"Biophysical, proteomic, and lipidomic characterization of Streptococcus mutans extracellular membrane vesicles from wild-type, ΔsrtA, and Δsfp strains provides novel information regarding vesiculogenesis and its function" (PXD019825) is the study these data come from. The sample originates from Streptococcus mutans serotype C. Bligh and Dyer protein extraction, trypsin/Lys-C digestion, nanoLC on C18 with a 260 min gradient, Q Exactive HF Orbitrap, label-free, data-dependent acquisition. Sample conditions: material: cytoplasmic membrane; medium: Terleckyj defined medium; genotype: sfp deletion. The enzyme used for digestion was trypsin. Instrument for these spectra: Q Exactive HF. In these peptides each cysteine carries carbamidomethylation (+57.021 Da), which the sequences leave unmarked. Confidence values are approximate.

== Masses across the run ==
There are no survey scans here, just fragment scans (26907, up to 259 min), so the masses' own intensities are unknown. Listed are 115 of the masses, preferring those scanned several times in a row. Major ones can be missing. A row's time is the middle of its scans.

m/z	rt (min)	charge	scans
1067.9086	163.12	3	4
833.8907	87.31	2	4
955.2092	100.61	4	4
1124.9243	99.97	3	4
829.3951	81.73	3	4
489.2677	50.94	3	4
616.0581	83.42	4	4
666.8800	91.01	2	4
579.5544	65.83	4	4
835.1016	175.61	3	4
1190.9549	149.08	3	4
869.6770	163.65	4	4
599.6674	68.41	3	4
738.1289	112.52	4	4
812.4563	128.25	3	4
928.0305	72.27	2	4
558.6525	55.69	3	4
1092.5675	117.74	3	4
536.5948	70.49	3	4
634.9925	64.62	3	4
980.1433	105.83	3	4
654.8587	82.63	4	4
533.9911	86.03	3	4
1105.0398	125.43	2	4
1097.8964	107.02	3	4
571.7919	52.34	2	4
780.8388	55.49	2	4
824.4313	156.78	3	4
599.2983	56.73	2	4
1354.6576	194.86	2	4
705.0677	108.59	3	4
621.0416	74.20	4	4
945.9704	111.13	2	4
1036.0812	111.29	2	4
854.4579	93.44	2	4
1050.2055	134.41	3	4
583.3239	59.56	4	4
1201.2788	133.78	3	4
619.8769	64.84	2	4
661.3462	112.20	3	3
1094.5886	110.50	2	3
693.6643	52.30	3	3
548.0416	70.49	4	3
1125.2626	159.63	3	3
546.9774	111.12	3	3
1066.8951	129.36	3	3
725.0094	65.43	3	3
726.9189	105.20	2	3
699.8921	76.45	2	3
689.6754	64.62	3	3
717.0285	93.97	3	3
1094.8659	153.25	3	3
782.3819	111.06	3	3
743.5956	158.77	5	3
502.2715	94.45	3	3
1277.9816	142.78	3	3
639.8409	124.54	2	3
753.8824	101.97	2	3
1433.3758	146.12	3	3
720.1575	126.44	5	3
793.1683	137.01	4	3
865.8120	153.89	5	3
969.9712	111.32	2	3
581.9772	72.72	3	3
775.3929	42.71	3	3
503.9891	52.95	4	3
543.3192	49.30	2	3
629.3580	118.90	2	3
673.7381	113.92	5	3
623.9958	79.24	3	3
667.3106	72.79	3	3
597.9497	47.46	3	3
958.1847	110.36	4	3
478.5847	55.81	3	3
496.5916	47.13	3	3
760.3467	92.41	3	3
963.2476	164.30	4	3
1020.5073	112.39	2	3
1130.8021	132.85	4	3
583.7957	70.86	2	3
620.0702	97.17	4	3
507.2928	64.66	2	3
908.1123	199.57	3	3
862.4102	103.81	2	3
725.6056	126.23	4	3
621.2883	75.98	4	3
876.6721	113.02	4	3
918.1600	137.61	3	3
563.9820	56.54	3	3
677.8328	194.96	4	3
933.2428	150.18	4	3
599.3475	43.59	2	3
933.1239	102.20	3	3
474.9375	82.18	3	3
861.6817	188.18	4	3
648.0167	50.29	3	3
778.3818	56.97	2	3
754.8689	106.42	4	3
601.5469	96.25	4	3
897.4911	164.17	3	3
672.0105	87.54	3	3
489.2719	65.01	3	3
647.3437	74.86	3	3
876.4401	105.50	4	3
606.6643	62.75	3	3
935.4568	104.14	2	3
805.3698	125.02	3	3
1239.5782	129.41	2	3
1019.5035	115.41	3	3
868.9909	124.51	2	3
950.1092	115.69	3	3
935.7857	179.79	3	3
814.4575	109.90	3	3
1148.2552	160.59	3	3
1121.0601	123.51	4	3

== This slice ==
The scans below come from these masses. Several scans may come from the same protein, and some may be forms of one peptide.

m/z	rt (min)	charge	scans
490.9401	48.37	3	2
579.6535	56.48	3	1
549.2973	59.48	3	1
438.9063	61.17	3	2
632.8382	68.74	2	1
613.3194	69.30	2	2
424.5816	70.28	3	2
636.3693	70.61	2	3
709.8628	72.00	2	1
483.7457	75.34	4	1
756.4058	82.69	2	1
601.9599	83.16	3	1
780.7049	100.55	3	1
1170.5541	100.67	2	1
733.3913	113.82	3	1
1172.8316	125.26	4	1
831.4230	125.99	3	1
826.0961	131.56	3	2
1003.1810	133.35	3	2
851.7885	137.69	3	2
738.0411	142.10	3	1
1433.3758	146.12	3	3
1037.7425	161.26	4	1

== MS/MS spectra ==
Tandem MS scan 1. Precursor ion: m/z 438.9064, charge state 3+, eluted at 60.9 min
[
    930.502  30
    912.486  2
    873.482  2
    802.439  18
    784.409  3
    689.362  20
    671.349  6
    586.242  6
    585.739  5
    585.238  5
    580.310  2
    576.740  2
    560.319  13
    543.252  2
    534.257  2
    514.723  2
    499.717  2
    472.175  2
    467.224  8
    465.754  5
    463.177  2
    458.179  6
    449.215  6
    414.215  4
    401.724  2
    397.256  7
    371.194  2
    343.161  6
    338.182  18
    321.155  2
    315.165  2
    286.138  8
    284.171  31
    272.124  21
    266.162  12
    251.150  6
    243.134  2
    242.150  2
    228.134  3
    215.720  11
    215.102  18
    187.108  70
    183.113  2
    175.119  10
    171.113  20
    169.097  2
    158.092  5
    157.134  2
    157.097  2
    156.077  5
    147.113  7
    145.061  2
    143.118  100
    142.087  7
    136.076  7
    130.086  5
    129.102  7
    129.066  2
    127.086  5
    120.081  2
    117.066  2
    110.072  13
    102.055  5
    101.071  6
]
Candidate: GLDVGAIEYIHK - very high, 99%
From: ABC transporter ATP-binding protein (IGS65_002670, A0AAX1K4I4)
Fragment matches: 147.11 [y1], 284.17 [y2], 397.26 [y3], 560.32 [y4], 689.36 [y5], 802.44 [y6], 401.72 [y6^2+], 873.48 [y7], 930.50 [y8], 465.75 [y8^2+], 171.11 [b2], 286.14 [b3], 129.10 [y1-H2O], 130.09 [y1-NH3], 266.16 [y2-H2O], 671.35 [y5-H2O], 912.49 [y8-H2O], 143.12 [a2], 101.07 [int(GA-CO)], 129.07 [int(GA)], 157.10 [int(VG)], 187.11 [int(DV-CO)], 215.10 [int(DV)], 228.13 [int(VGA)], 242.15 [int(GAI)], 243.13 [int(IE)], 251.15 [int(IH)], 272.12 [int(DVG)], 343.16 [int(DVGA)], 371.19 [int(GAIE)], 414.22 [int(YIH)], 543.25 [int(EYIH)], 102.06 [imm(E)], 110.07 [imm(H)], 136.08 [imm(Y)]

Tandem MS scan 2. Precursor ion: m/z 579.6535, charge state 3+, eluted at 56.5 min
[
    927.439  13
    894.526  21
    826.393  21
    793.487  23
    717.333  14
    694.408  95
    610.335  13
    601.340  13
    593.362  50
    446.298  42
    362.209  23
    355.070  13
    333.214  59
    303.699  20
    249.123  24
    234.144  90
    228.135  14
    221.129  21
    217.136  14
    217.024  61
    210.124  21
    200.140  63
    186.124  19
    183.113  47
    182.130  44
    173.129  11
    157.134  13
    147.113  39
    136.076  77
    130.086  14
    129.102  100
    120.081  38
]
Candidate: QVVGKDTDTVTFLVSK - very high, 99%
From: 30S ribosomal protein S1 (rpsA, A0AAX1K3H4)
Fragment matches: 147.11 [y1], 234.14 [y2], 333.21 [y3], 446.30 [y4], 593.36 [y5], 694.41 [y6], 793.49 [y7], 894.53 [y8], 228.14 [b2], 129.10 [y1-H2O], 130.09 [y1-NH3], 210.12 [b2-H2O], 826.39 [b8-NH3], 927.44 [b9-NH3], 200.14 [a2], 186.12 [int(GK)], 221.13 [int(TF-CO)], 249.12 [int(TF)], 362.21 [int(TFL)], 120.08 [imm(F)]

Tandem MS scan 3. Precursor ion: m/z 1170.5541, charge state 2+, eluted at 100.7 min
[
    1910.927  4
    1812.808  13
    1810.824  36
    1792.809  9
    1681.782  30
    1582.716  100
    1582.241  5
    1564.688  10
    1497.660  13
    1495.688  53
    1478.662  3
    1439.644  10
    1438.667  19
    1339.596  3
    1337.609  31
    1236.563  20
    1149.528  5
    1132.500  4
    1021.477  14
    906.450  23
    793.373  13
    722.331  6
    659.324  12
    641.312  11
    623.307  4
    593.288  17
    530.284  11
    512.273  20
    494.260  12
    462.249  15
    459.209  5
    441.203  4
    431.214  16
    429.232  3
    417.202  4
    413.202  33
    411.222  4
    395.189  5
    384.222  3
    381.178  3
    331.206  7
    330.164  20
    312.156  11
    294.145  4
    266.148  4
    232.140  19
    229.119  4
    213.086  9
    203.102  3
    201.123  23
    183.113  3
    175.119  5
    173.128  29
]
Candidate: SIETVEVSGTTSQDLAEMMVGR - very high, 99%
From: ABC transporter ATP-binding protein (IGS65_002670, A0AAX1K4I4)
Fragment matches: 175.12 [y1], 232.14 [y2], 331.21 [y3], 462.25 [y4], 593.29 [y5], 722.33 [y6], 793.37 [y7], 906.45 [y8], 1021.48 [y9], 1149.53 [y10], 1236.56 [y11], 1337.61 [y12], 1438.67 [y13], 1495.69 [y14], 1582.72 [y15], 1681.78 [y16], 1810.82 [y17], 201.12 [b2], 330.16 [b3], 431.21 [b4], 530.28 [b5], 659.32 [b6], 1132.50 [y10-NH3], 1478.66 [y14-NH3], 1564.69 [y15-H2O], 1792.81 [y17-H2O], 183.11 [b2-H2O], 312.16 [b3-H2O], 413.20 [b4-H2O], 512.27 [b5-H2O], 641.31 [b6-H2O], 173.13 [a2], 203.10 [int(TT)], 229.12 [int(VE)], 429.23 [int(TVEV)], 459.21 [int(ETVE)]

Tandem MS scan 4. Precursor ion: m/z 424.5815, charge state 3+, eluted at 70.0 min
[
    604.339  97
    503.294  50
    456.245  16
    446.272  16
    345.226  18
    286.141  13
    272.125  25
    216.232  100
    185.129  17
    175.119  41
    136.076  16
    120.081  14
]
Candidate: LAVGDIVTGTVAR - very high, 99%
From: 30S ribosomal protein S1 (rpsA, A0AAX1K3H4)
Fragment matches: 175.12 [y1], 345.23 [y3], 446.27 [y4], 503.29 [y5], 604.34 [y6], 185.13 [b2], 456.25 [b5], 272.13 [int(VGD)], 286.14 [int(GDI)]

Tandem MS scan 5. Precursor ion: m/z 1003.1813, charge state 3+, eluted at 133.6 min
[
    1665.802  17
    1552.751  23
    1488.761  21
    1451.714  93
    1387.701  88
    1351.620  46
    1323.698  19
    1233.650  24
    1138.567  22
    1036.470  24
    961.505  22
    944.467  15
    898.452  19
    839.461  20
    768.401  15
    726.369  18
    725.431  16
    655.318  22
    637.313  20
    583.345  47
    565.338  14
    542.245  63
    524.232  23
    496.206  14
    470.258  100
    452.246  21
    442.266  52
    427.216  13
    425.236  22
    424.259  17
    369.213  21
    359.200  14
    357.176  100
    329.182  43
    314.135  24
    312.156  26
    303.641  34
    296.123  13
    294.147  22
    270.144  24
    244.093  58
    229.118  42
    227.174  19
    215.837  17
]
Candidate: GADILIFDEPTAVLTPSEIQELM[Oxidation]TIM[Oxidation]K - high, 90%
From: ABC transporter ATP-binding protein (IGS65_002670, A0AAX1K4I4)
Fragment matches: 294.15 [y2], 655.32 [y5], 768.40 [y6], 1138.57 [y9], 1451.71 [y12], 726.37 [y12^2+], 1552.75 [y13], 244.09 [b3], 357.18 [b4], 470.26 [b5], 583.35 [b6], 637.31 [y5-H2O], 961.51 [y8-CH4SO], 1488.76 [y13-CH4SO], 452.25 [b5-H2O], 565.34 [b6-H2O], 329.18 [a4], 442.27 [a5], 227.17 [int(IL)], 229.12 [int(DI)], 270.14 [int(PTA)], 296.12 [int(PSE-H2O)], 314.14 [int(PSE)], 369.21 [int(PTAV)], 427.22 [int(PSEI)]

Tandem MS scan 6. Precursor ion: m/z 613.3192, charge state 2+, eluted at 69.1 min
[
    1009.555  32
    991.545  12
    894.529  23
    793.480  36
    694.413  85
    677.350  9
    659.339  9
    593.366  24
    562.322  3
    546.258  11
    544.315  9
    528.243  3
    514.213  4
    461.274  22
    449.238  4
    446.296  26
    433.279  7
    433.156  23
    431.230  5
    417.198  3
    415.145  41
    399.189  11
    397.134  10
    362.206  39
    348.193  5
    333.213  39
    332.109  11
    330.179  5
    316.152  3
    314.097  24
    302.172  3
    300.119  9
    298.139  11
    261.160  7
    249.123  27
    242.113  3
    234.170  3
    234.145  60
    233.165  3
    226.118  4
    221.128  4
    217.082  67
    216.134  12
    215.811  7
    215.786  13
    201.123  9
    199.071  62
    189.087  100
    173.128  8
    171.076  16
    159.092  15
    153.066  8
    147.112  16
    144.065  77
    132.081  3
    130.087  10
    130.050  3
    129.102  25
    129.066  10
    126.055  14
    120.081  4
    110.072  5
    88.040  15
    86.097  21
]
Compared with scan 2, this peptide measures about 511.31 Da lighter. The peaks in common include that scan's y1, y2, y3, y4, y5, y6, y7 and y8.
Candidate: DTDTVTFLVSK - very high, 99%
From: 30S ribosomal protein S1 (rpsA, A0AAX1K3H4)
Fragment matches: 147.11 [y1], 234.15 [y2], 333.21 [y3], 446.30 [y4], 593.37 [y5], 694.41 [y6], 793.48 [y7], 894.53 [y8], 1009.56 [y9], 217.08 [b2], 332.11 [b3], 433.16 [b4], 129.10 [y1-H2O], 130.09 [y1-NH3], 216.13 [y2-H2O], 991.55 [y9-H2O], 199.07 [b2-H2O], 314.10 [b3-H2O], 415.15 [b4-H2O], 514.21 [b5-H2O], 88.04 [a1], 189.09 [a2], 173.13 [int(TV-CO)], 201.12 [int(TV)], 221.13 [int(TF-CO)], 233.17 [int(FL-CO)], 249.12 [int(TF)], 261.16 [int(FL)], 298.14 [int(DTV-H2O)], 302.17 [int(TVT)], 316.15 [int(DTV)], 330.18 [int(VTF-H2O)], 348.19 [int(VTF)], 362.21 [int(TFL)], 417.20 [int(TDTV)], 449.24 [int(TVTF)], 461.27 [int(VTFL)], 86.10 [imm(L/I)], 120.08 [imm(F)]

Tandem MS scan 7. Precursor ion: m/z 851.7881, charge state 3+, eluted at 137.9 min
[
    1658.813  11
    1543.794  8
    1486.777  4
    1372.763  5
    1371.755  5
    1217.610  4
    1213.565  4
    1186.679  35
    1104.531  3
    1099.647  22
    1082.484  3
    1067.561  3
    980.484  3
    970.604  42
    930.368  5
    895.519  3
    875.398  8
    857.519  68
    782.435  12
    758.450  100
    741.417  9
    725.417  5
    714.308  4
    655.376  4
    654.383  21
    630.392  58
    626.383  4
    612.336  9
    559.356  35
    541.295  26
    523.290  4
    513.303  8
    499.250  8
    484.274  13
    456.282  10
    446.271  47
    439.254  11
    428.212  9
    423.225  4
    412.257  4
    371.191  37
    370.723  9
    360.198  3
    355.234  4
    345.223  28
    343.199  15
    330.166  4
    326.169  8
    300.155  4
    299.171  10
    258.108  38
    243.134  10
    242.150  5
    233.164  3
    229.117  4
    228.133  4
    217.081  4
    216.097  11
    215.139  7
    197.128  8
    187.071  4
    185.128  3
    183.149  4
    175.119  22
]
Candidate: AGEIIGIAGIDGN[Deamidated]GQSELVQAITGLR - very high, 98%
From: ABC transporter ATP-binding protein (IGS65_002670, A0AAX1K4I4)
Fragment matches: 175.12 [y1], 345.22 [y3], 446.27 [y4], 559.36 [y5], 630.39 [y6], 758.45 [y7], 857.52 [y8], 970.60 [y9], 1099.65 [y10], 1186.68 [y11], 1371.76 [y13], 1486.78 [y14], 1543.79 [y15], 1658.81 [y16], 258.11 [b3], 371.19 [b4], 484.27 [b5], 541.30 [b6], 654.38 [b7], 725.42 [b8], 782.44 [b9], 895.52 [b10], 1067.56 [b12], 741.42 [y7-NH3], 370.72 [y7-H2O^2+], 523.29 [b6-H2O], 343.20 [a4], 456.28 [a5], 513.30 [a6], 626.38 [a7], 185.13 [int(IA)], 187.07 [int(GE)], 197.13 [int(IT-H2O)], 215.14 [int(IT)], 216.10 [int(QS)], 217.08 [int(SE)], 228.13 [int(VQ)], 229.12 [int(ID)], 242.15 [int(GIA)], 243.13 [int(EI)], 299.17 [int(VQA)], 300.16 [int(GEI)], 330.17 [int(SEL)], 355.23 [int(IGIA)], 412.26 [int(LVQA)], 1372.76 [y13 M+1]

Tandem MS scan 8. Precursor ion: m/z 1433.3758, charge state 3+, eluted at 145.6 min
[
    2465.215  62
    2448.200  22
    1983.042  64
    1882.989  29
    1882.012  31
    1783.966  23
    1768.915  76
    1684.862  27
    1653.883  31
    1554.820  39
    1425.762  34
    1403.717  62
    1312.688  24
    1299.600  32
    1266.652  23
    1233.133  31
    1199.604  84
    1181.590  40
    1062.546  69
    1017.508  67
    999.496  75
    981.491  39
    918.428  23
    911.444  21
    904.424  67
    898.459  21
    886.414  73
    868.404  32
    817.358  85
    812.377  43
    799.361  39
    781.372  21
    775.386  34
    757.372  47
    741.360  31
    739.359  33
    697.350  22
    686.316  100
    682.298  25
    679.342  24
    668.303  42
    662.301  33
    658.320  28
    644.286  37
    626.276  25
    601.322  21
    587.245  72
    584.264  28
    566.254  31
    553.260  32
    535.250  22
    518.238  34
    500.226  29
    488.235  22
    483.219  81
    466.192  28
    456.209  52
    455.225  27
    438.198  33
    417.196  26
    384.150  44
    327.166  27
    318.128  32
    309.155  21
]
Candidate: none found

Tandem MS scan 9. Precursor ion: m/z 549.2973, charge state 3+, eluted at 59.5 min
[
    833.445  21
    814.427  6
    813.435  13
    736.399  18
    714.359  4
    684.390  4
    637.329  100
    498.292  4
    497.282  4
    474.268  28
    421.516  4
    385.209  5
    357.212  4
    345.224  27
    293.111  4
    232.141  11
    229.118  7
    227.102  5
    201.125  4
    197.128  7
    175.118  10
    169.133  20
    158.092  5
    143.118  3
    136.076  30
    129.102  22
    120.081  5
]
Candidate: VKEVLDEPVYELGR - very high, 98%
From: Phosphoribosylformylglycinamidine cyclo-ligase (purM, Q8DWL1)
Fragment matches: 175.12 [y1], 232.14 [y2], 345.22 [y3], 474.27 [y4], 637.33 [y5], 736.40 [y6], 833.45 [y7], 357.21 [b3], 684.39 [b6], 813.44 [b7], 158.09 [y1-NH3], 169.13 [int(PV-CO)], 197.13 [int(PV)], 201.13 [int(EV-CO)], 227.10 [int(EP)], 229.12 [int(EV)], 293.11 [int(YE)], 136.08 [imm(Y)]

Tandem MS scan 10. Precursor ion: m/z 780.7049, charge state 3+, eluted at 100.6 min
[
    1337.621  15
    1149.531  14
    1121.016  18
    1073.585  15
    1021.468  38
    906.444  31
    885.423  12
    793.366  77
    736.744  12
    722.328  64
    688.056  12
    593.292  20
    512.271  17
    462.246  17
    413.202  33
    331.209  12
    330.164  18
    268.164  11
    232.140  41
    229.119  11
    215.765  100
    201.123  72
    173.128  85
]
The same neutral mass as scan 3, at another charge and at about the same time. The peaks in common include scan 3's y4, y5, y6, y7, y8, y9, y10 and y12.
Candidate: SIETVEVSGTTSQDLAEMMVGR - very high, 99%
From: ABC transporter ATP-binding protein (IGS65_002670, A0AAX1K4I4)
Fragment matches: 232.14 [y2], 331.21 [y3], 462.25 [y4], 593.29 [y5], 722.33 [y6], 793.37 [y7], 906.44 [y8], 1021.47 [y9], 1149.53 [y10], 1337.62 [y12], 201.12 [b2], 330.16 [b3], 413.20 [b4-H2O], 512.27 [b5-H2O], 173.13 [a2], 229.12 [int(VE)]

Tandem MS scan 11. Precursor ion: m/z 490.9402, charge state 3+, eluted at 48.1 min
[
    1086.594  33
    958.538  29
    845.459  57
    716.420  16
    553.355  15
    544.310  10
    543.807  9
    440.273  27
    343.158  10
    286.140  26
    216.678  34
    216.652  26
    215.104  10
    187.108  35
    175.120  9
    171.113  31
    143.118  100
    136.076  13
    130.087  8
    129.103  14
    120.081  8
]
Against scan 1, this peptide measures about 156.10 Da heavier. The peaks in common include scan 1's b2 and b3. Moved by the same mass: that scan's y2 to 440.27 (y3 here), y3 to 553.36 (y4 here), y4 to 716.42 (y5 here), y5 to 845.46 (y6 here), y6 to 958.54 (y7 here).
Candidate: GLDVGAIEYIHKR - very high, 99%
From: ABC transporter ATP-binding protein (IGS65_002670, A0AAX1K4I4)
Fragment matches: 175.12 [y1], 440.27 [y3], 553.36 [y4], 716.42 [y5], 845.46 [y6], 958.54 [y7], 1086.59 [y9], 543.81 [y9^2+], 171.11 [b2], 286.14 [b3], 143.12 [a2], 187.11 [int(DV-CO)], 215.10 [int(DV)], 136.08 [imm(Y)], 544.31 [y9^2+ M+1]

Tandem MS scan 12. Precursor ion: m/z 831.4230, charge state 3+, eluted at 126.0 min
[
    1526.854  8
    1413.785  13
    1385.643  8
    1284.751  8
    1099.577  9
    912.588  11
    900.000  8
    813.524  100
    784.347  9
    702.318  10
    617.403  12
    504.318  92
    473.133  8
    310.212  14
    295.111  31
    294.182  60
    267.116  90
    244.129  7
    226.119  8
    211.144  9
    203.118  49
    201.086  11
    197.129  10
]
Candidate: M[Oxidation]FGDDLAAEIEEDKVPVLPIFK - high, 90%
From: Phosphoribosylformylglycinamidine cyclo-ligase (purM, Q8DWL1)
Fragment matches: 294.18 [y2], 504.32 [y4], 617.40 [y5], 813.52 [y7], 912.59 [y8], 1284.75 [y11], 1413.79 [y12], 1526.85 [y13], 1099.58 [y20^2+], 295.11 [b2], 267.12 [a2], 197.13 [int(VP)], 201.09 [int(AE)], 211.14 [int(LP)], 244.13 [int(DK)], 310.21 [int(PVL)]

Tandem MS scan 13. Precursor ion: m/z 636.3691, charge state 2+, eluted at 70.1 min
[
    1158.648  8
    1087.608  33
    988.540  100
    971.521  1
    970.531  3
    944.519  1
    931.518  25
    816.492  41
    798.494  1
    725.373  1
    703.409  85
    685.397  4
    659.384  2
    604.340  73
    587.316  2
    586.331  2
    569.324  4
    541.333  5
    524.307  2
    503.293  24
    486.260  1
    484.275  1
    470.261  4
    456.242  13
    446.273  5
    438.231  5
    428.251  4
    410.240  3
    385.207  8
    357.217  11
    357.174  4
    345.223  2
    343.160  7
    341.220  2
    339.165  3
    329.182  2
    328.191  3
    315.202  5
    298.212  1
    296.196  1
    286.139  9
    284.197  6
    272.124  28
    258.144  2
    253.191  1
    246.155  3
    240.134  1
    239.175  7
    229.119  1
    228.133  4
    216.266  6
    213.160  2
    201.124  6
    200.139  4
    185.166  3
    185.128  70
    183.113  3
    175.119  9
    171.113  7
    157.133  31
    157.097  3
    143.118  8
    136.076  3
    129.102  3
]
Same neutral mass as scan 4, at another charge and at about the same time. Recurring here: that scan's b2, b5, y1, y3, y4, y5 and y6.
Candidate: LAVGDIVTGTVAR - very high, 99%
From: 30S ribosomal protein S1 (rpsA, A0AAX1K3H4)
Fragment matches: 175.12 [y1], 246.16 [y2], 345.22 [y3], 446.27 [y4], 503.29 [y5], 604.34 [y6], 703.41 [y7], 816.49 [y8], 931.52 [y9], 988.54 [y10], 1087.61 [y11], 1158.65 [y12], 185.13 [b2], 284.20 [b3], 341.22 [b4], 456.24 [b5], 569.32 [b6], 586.33 [y6-H2O], 587.32 [y6-NH3], 685.40 [y7-H2O], 970.53 [y10-H2O], 971.52 [y10-NH3], 438.23 [b5-H2O], 157.13 [a2], 428.25 [a5], 541.33 [a6], 129.10 [int(VG-CO)], 143.12 [int(AV-CO)], 157.10 [int(VG)], 171.11 [int(AV)], 183.11 [int(VT-H2O)], 185.17 [int(IV-CO)], 201.12 [int(VT)], 213.16 [int(IV)], 228.13 [int(AVG)], 229.12 [int(DI)], 240.13 [int(VTG-H2O)], 258.14 [int(VTG)], 272.12 [int(VGD)], 286.14 [int(GDI)], 329.18 [int(GTVA)], 343.16 [int(AVGD)], 385.21 [int(VGDI)]

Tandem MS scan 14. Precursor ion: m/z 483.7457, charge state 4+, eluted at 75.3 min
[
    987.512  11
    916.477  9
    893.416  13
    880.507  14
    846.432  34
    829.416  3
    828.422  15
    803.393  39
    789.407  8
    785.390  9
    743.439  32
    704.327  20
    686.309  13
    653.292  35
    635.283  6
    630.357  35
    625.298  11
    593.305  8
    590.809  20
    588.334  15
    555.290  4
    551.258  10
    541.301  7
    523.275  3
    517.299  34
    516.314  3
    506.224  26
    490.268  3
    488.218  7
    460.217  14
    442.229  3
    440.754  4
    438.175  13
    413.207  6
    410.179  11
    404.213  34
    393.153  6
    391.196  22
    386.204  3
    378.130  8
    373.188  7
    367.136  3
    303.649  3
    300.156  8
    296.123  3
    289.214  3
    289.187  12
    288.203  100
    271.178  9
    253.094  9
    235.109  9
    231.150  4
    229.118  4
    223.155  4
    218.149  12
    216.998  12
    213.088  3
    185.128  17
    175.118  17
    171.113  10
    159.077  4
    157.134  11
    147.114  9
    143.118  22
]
Candidate: KFDDFVANDHINLDLR - very high, 99%
From: ABC transporter ATP-binding protein (IGS65_002670, A0AAX1K4I4)
Fragment matches: 175.12 [y1], 288.20 [y2], 516.31 [y4], 630.36 [y5], 743.44 [y6], 880.51 [y7], 440.75 [y7^2+], 555.29 [y9^2+], 590.81 [y10^2+], 391.20 [b3], 506.22 [b4], 653.29 [b5], 271.18 [y2-NH3], 386.20 [y3-NH3], 373.19 [b3-H2O], 488.22 [b4-H2O], 635.28 [b5-H2O], 460.22 [b8-H2O^2+], 625.30 [a5], 143.12 [int(VA-CO)], 171.11 [int(VA)], 229.12 [int(LD)], 253.09 [int(DH)], 367.14 [int(NDH)], 378.13 [int(FDD)], 438.18 [int(ANDH)]
Looks chimeric with: DFKPDTVIAVGGGSALDAAK, 4+, precursor 483.76. Ions: 147.11 [y1], 218.15 [y2], 289.19 [y3], 404.21 [y4], 517.30 [y5], 588.33 [y6], 704.33 [b6], 789.41 [y9], 803.39 [b7], 846.43 [y10], 916.48 [b8], 987.51 [b9]

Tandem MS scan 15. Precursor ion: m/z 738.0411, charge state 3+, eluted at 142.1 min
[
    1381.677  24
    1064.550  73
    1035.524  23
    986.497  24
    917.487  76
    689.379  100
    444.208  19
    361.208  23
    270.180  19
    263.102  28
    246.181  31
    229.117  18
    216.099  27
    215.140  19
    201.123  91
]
Candidate: LGVMGALGGFGGMFDLSQLDVK - high, 90%
From: Phosphoribosylformylglycinamidine cyclo-ligase (purM, Q8DWL1)
Fragment matches: 246.18 [y2], 361.21 [y3], 689.38 [y6], 917.49 [y8], 1064.55 [y9], 270.18 [b3], 201.12 [int(LS)], 216.10 [int(SQ)], 229.12 [int(DL)], 263.10 [int(FD)], 444.21 [int(DLSQ)]

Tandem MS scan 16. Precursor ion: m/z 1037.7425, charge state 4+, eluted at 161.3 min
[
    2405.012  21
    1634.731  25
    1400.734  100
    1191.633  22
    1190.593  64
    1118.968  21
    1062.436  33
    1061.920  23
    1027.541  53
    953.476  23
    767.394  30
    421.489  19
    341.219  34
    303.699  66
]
Candidate: YDKHDTIGQDCVAMCVNDIIAAGAEPLYFLDYIATGK - low, 60%
From: Phosphoribosylformylglycinamidine cyclo-ligase (purM, Q8DWL1) (or a close relative), if the peptide is right
Fragment matches: 767.39 [y7], 1027.54 [y9], 1190.59 [y10], 1400.73 [y12], 1061.92 [b18^2+], 1634.73 [b29^2+]

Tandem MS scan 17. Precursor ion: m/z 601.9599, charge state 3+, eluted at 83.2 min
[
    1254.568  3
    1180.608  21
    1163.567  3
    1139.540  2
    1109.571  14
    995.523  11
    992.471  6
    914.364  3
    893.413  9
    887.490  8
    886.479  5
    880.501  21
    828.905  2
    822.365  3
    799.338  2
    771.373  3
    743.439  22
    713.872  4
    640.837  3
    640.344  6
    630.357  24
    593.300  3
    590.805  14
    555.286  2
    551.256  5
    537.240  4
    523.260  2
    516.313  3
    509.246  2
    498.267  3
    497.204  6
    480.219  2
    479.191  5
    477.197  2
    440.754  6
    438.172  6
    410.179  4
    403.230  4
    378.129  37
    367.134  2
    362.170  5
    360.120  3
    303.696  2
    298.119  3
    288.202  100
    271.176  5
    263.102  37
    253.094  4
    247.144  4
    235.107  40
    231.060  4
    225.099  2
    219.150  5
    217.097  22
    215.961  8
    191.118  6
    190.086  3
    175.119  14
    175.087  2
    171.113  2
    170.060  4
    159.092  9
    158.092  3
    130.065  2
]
Relative to scan 14, the neutral mass is about 128.10 Da lighter. Recurring here: scan 14's y2, y4, y5, y6, y7, y7^2+, y9^2+ and y10^2+. Moved by the same mass: scan 14's b3 to 263.10 (b2 here), b4 to 378.13 (b3 here).
Candidate: FDDFVANDHINLDLR - very high, 99%
From: ABC transporter ATP-binding protein (IGS65_002670, A0AAX1K4I4)
Fragment matches: 175.12 [y1], 288.20 [y2], 403.23 [y3], 516.31 [y4], 630.36 [y5], 743.44 [y6], 880.50 [y7], 440.75 [y7^2+], 995.52 [y8], 498.27 [y8^2+], 1109.57 [y9], 555.29 [y9^2+], 1180.61 [y10], 590.81 [y10^2+], 640.34 [y11^2+], 713.87 [y12^2+], 828.91 [y14^2+], 263.10 [b2], 378.13 [b3], 158.09 [y1-NH3], 271.18 [y2-NH3], 360.12 [b3-H2O], 235.11 [a2], 171.11 [int(VA)], 219.15 [int(FV-CO)], 225.10 [int(DH-CO)], 231.06 [int(DD)], 247.14 [int(FV)], 253.09 [int(DH)], 362.17 [int(DFV)], 367.13 [int(NDH)], 438.17 [int(ANDH)], 477.20 [int(DDFV)], 480.22 [int(NDHI)]

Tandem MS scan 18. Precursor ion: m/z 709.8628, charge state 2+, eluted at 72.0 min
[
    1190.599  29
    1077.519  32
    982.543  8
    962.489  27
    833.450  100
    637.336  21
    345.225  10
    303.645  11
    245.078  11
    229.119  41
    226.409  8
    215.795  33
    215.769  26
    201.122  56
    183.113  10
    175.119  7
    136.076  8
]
Compared with scan 9, this peptide measures about 227.16 Da lighter. The peaks in common include scan 9's y1, y3, y5 and y7.
Candidate: EVLDEPVYELGR - very high, 99%
From: Phosphoribosylformylglycinamidine cyclo-ligase (purM, Q8DWL1)
Fragment matches: 175.12 [y1], 345.23 [y3], 637.34 [y5], 833.45 [y7], 962.49 [y8], 1077.52 [y9], 1190.60 [y10], 229.12 [b2], 201.12 [a2], 245.08 [int(DE)], 136.08 [imm(Y)]

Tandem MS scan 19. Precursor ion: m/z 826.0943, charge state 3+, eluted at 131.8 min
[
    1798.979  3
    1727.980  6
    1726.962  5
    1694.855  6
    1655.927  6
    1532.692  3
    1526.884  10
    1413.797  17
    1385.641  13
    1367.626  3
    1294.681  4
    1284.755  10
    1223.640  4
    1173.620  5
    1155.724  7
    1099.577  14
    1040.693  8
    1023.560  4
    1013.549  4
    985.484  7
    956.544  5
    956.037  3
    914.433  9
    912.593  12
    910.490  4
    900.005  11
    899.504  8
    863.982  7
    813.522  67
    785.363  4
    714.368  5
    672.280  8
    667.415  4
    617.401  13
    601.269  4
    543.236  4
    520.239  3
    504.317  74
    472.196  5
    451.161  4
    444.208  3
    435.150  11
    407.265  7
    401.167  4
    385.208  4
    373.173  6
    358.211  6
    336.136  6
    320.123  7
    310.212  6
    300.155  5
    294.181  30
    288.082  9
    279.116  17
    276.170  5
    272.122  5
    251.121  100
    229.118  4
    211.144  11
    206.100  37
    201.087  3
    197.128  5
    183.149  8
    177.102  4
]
Against scan 12, the neutral mass is about 15.99 Da lighter. The peaks in common include that scan's y4, y5, y7, y8, y11, y12, y13 and y20^2+.
Candidate: MFGDDLAAEIEEDKVPVLPIFK - very high, 99%
From: Phosphoribosylformylglycinamidine cyclo-ligase (purM, Q8DWL1)
Fragment matches: 294.18 [y2], 407.27 [y3], 504.32 [y4], 617.40 [y5], 813.52 [y7], 912.59 [y8], 1040.69 [y9], 1155.72 [y10], 1284.76 [y11], 1413.80 [y12], 1526.88 [y13], 1655.93 [y14], 1726.96 [y15], 863.98 [y15^2+], 899.50 [y16^2+], 956.04 [y17^2+], 1013.55 [y18^2+], 1099.58 [y20^2+], 279.12 [b2], 336.14 [b3], 451.16 [b4], 276.17 [y2-H2O], 251.12 [a2], 183.15 [int(LP-CO)], 197.13 [int(VP)], 201.09 [int(AE)], 211.14 [int(LP)], 229.12 [int(DL)], 272.12 [int(AAE)], 288.08 [int(GDD)], 300.16 [int(DLA)], 310.21 [int(PVL)], 320.12 [int(FGD)], 358.21 [int(PIF)], 373.17 [int(EDK)], 385.21 [int(LAAE)], 401.17 [int(GDDL)], 435.15 [int(FGDD)], 667.42 [int(PVLPIF)], 900.01 [y16^2+ M+1], 956.54 [y17^2+ M+1], 1727.98 [y15 M+1]

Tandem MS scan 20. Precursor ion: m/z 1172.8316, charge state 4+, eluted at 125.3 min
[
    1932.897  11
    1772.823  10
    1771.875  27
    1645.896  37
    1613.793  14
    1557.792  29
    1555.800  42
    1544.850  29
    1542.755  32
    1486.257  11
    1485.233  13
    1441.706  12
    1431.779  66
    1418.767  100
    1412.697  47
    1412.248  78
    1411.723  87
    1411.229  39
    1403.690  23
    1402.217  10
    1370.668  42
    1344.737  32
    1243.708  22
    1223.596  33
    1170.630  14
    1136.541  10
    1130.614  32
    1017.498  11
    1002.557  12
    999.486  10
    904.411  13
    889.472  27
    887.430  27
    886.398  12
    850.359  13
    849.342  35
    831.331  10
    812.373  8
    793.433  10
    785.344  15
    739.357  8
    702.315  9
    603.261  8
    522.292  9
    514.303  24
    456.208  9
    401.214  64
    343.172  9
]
Candidate: unidentified
Part of the spectrum fits: TALGNDETLSTIQLDFLLPER, 2+, precursor 1173.61. Ions: 401.21 [y3], 889.47 [y7], 1002.56 [y8], 1130.61 [y9], 1243.71 [y10], 1431.78 [y12]

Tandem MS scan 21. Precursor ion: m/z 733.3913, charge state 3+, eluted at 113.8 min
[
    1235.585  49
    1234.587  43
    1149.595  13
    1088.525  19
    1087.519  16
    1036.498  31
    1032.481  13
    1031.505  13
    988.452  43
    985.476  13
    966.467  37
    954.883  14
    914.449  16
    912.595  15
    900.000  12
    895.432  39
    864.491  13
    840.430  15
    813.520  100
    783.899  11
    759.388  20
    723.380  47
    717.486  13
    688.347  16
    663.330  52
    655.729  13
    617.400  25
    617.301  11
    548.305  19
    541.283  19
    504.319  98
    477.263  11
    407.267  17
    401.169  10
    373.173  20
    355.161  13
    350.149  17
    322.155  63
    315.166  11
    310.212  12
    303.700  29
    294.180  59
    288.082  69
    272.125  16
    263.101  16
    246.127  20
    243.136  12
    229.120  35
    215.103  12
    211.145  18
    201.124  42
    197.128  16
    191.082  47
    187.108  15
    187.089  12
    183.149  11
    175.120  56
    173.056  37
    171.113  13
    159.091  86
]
Compared with scan 19, the neutral mass is about 278.11 Da lighter. Shared peaks include that scan's y2, y3, y4, y5, y7 and y8. Shifted by that mass: scan 19's b4 to 173.06 (b2 here).
Candidate: GDDLAAEIEEDKVPVLPIFK - high, 90%
From: Phosphoribosylformylglycinamidine cyclo-ligase (purM, Q8DWL1)
Fragment matches: 294.18 [y2], 407.27 [y3], 504.32 [y4], 617.40 [y5], 813.52 [y7], 912.60 [y8], 173.06 [b2], 288.08 [b3], 401.17 [b4], 373.17 [a4], 272.13 [int(AAE)], 310.21 [int(PVL)]

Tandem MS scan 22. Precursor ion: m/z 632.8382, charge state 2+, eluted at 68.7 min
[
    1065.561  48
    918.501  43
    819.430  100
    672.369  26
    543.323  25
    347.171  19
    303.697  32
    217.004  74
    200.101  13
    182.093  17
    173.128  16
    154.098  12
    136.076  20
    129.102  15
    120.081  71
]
Candidate: QAFVFEGTPIR - very high, 99%
From: GTPase Der (der, Q8DS90)
Fragment matches: 543.32 [y5], 672.37 [y6], 819.43 [y7], 918.50 [y8], 1065.56 [y9], 200.10 [b2], 347.17 [b3], 182.09 [b2-H2O], 120.08 [imm(F)]

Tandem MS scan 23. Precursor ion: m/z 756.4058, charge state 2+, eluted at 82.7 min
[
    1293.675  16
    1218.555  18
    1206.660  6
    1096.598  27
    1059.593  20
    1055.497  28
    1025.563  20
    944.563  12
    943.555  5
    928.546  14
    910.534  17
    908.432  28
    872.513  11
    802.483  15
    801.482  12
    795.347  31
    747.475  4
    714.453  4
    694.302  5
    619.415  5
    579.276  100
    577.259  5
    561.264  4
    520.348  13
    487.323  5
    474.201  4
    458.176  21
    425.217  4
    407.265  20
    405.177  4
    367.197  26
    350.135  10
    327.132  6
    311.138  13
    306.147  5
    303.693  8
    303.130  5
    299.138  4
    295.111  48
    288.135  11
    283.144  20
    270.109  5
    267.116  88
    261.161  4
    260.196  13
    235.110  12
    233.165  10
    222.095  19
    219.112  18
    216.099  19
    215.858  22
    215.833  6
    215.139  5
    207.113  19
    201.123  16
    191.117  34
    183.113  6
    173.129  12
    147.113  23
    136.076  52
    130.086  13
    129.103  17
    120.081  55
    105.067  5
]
Candidate: ISSQADYQVLFLK - very high, 99%
From: Flavoprotein involved in panthothenate metabolism (SMU_1074, Q8DU74)
Fragment matches: 147.11 [y1], 260.20 [y2], 407.27 [y3], 520.35 [y4], 619.42 [y5], 747.48 [y6], 910.53 [y7], 1025.56 [y8], 1096.60 [y9], 201.12 [b2], 129.10 [y1-H2O], 130.09 [y1-NH3], 1206.66 [y10-H2O], 1293.68 [y11-H2O], 183.11 [b2-H2O], 173.13 [a2], 303.13 [int(SSQ)], 350.14 [int(ADY)], 120.08 [imm(F)], 136.08 [imm(Y)]
Looks chimeric with: MYYFITDPDGYK, 2+, precursor 756.84. Ions: 295.11 [b2], 367.20 [y3], 458.18 [b3], 579.28 [y5], 694.30 [y6], 795.35 [y7], 908.43 [y8], 1055.50 [y9]

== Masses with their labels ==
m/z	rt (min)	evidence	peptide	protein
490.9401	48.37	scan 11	GLDVGAIEYIHKR	ABC transporter ATP-binding protein (A0AAX1K4I4)
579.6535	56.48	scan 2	QVVGKDTDTVTFLVSK	rpsA
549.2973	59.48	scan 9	VKEVLDEPVYELGR	purM
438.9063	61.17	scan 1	GLDVGAIEYIHK	ABC transporter ATP-binding protein (A0AAX1K4I4)
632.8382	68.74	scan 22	QAFVFEGTPIR	der
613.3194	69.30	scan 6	DTDTVTFLVSK	rpsA
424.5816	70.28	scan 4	LAVGDIVTGTVAR	rpsA
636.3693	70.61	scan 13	LAVGDIVTGTVAR	rpsA
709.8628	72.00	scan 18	EVLDEPVYELGR	purM
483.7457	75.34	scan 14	KFDDFVANDHINLDLR	ABC transporter ATP-binding protein (A0AAX1K4I4)
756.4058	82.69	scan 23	ISSQADYQVLFLK	Flavoprotein involved in panthothenate metabolism (Q8DU74)
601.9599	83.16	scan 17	FDDFVANDHINLDLR	ABC transporter ATP-binding protein (A0AAX1K4I4)
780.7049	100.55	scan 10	SIETVEVSGTTSQDLAEMMVGR	ABC transporter ATP-binding protein (A0AAX1K4I4)
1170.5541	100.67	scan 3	SIETVEVSGTTSQDLAEMMVGR	ABC transporter ATP-binding protein (A0AAX1K4I4)
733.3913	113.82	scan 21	GDDLAAEIEEDKVPVLPIFK	purM
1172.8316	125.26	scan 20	no label	-
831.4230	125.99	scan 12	M[Oxidation]FGDDLAAEIEEDKVPVLPIFK	purM
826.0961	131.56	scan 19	MFGDDLAAEIEEDKVPVLPIFK	purM
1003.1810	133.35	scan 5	GADILIFDEPTAVLTPSEIQELM[Oxidation]TIM[Oxidation]K	ABC transporter ATP-binding protein (A0AAX1K4I4)
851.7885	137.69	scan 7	AGEIIGIAGIDGN[Deamidated]GQSELVQAITGLR	ABC transporter ATP-binding protein (A0AAX1K4I4)
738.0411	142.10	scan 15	LGVMGALGGFGGMFDLSQLDVK	purM
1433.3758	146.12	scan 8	no label	-
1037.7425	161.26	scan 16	YDKHDTIGQDCVAMCVNDIIAAGAEPLYFLDYIATGK (uncertain)	purM (or a close relative), if the peptide is right

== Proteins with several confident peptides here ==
- Scans 1, 3, 5, 7, 10, 11, 14 and 17: 7 peptides of ABC transporter ATP-binding protein (IGS65_002670, A0AAX1K4I4). These scans cover residues 14-29, 159-185, 219-240, 283-308 and 432-444 of its 510 residues.
- Scans 2, 4, 6 and 13: 3 peptides of 30S ribosomal protein S1 (rpsA, A0AAX1K3H4). These scans cover residues 75-90 and 191-203 of its 399 residues.
- Scans 9, 12, 15, 18, 19 and 21: 5 peptides of Phosphoribosylformylglycinamidine cyclo-ligase (purM, Q8DWL1). These scans cover residues 34-55, 259-280 and 315-328 of its 340 residues. Scan 16 may belong here too.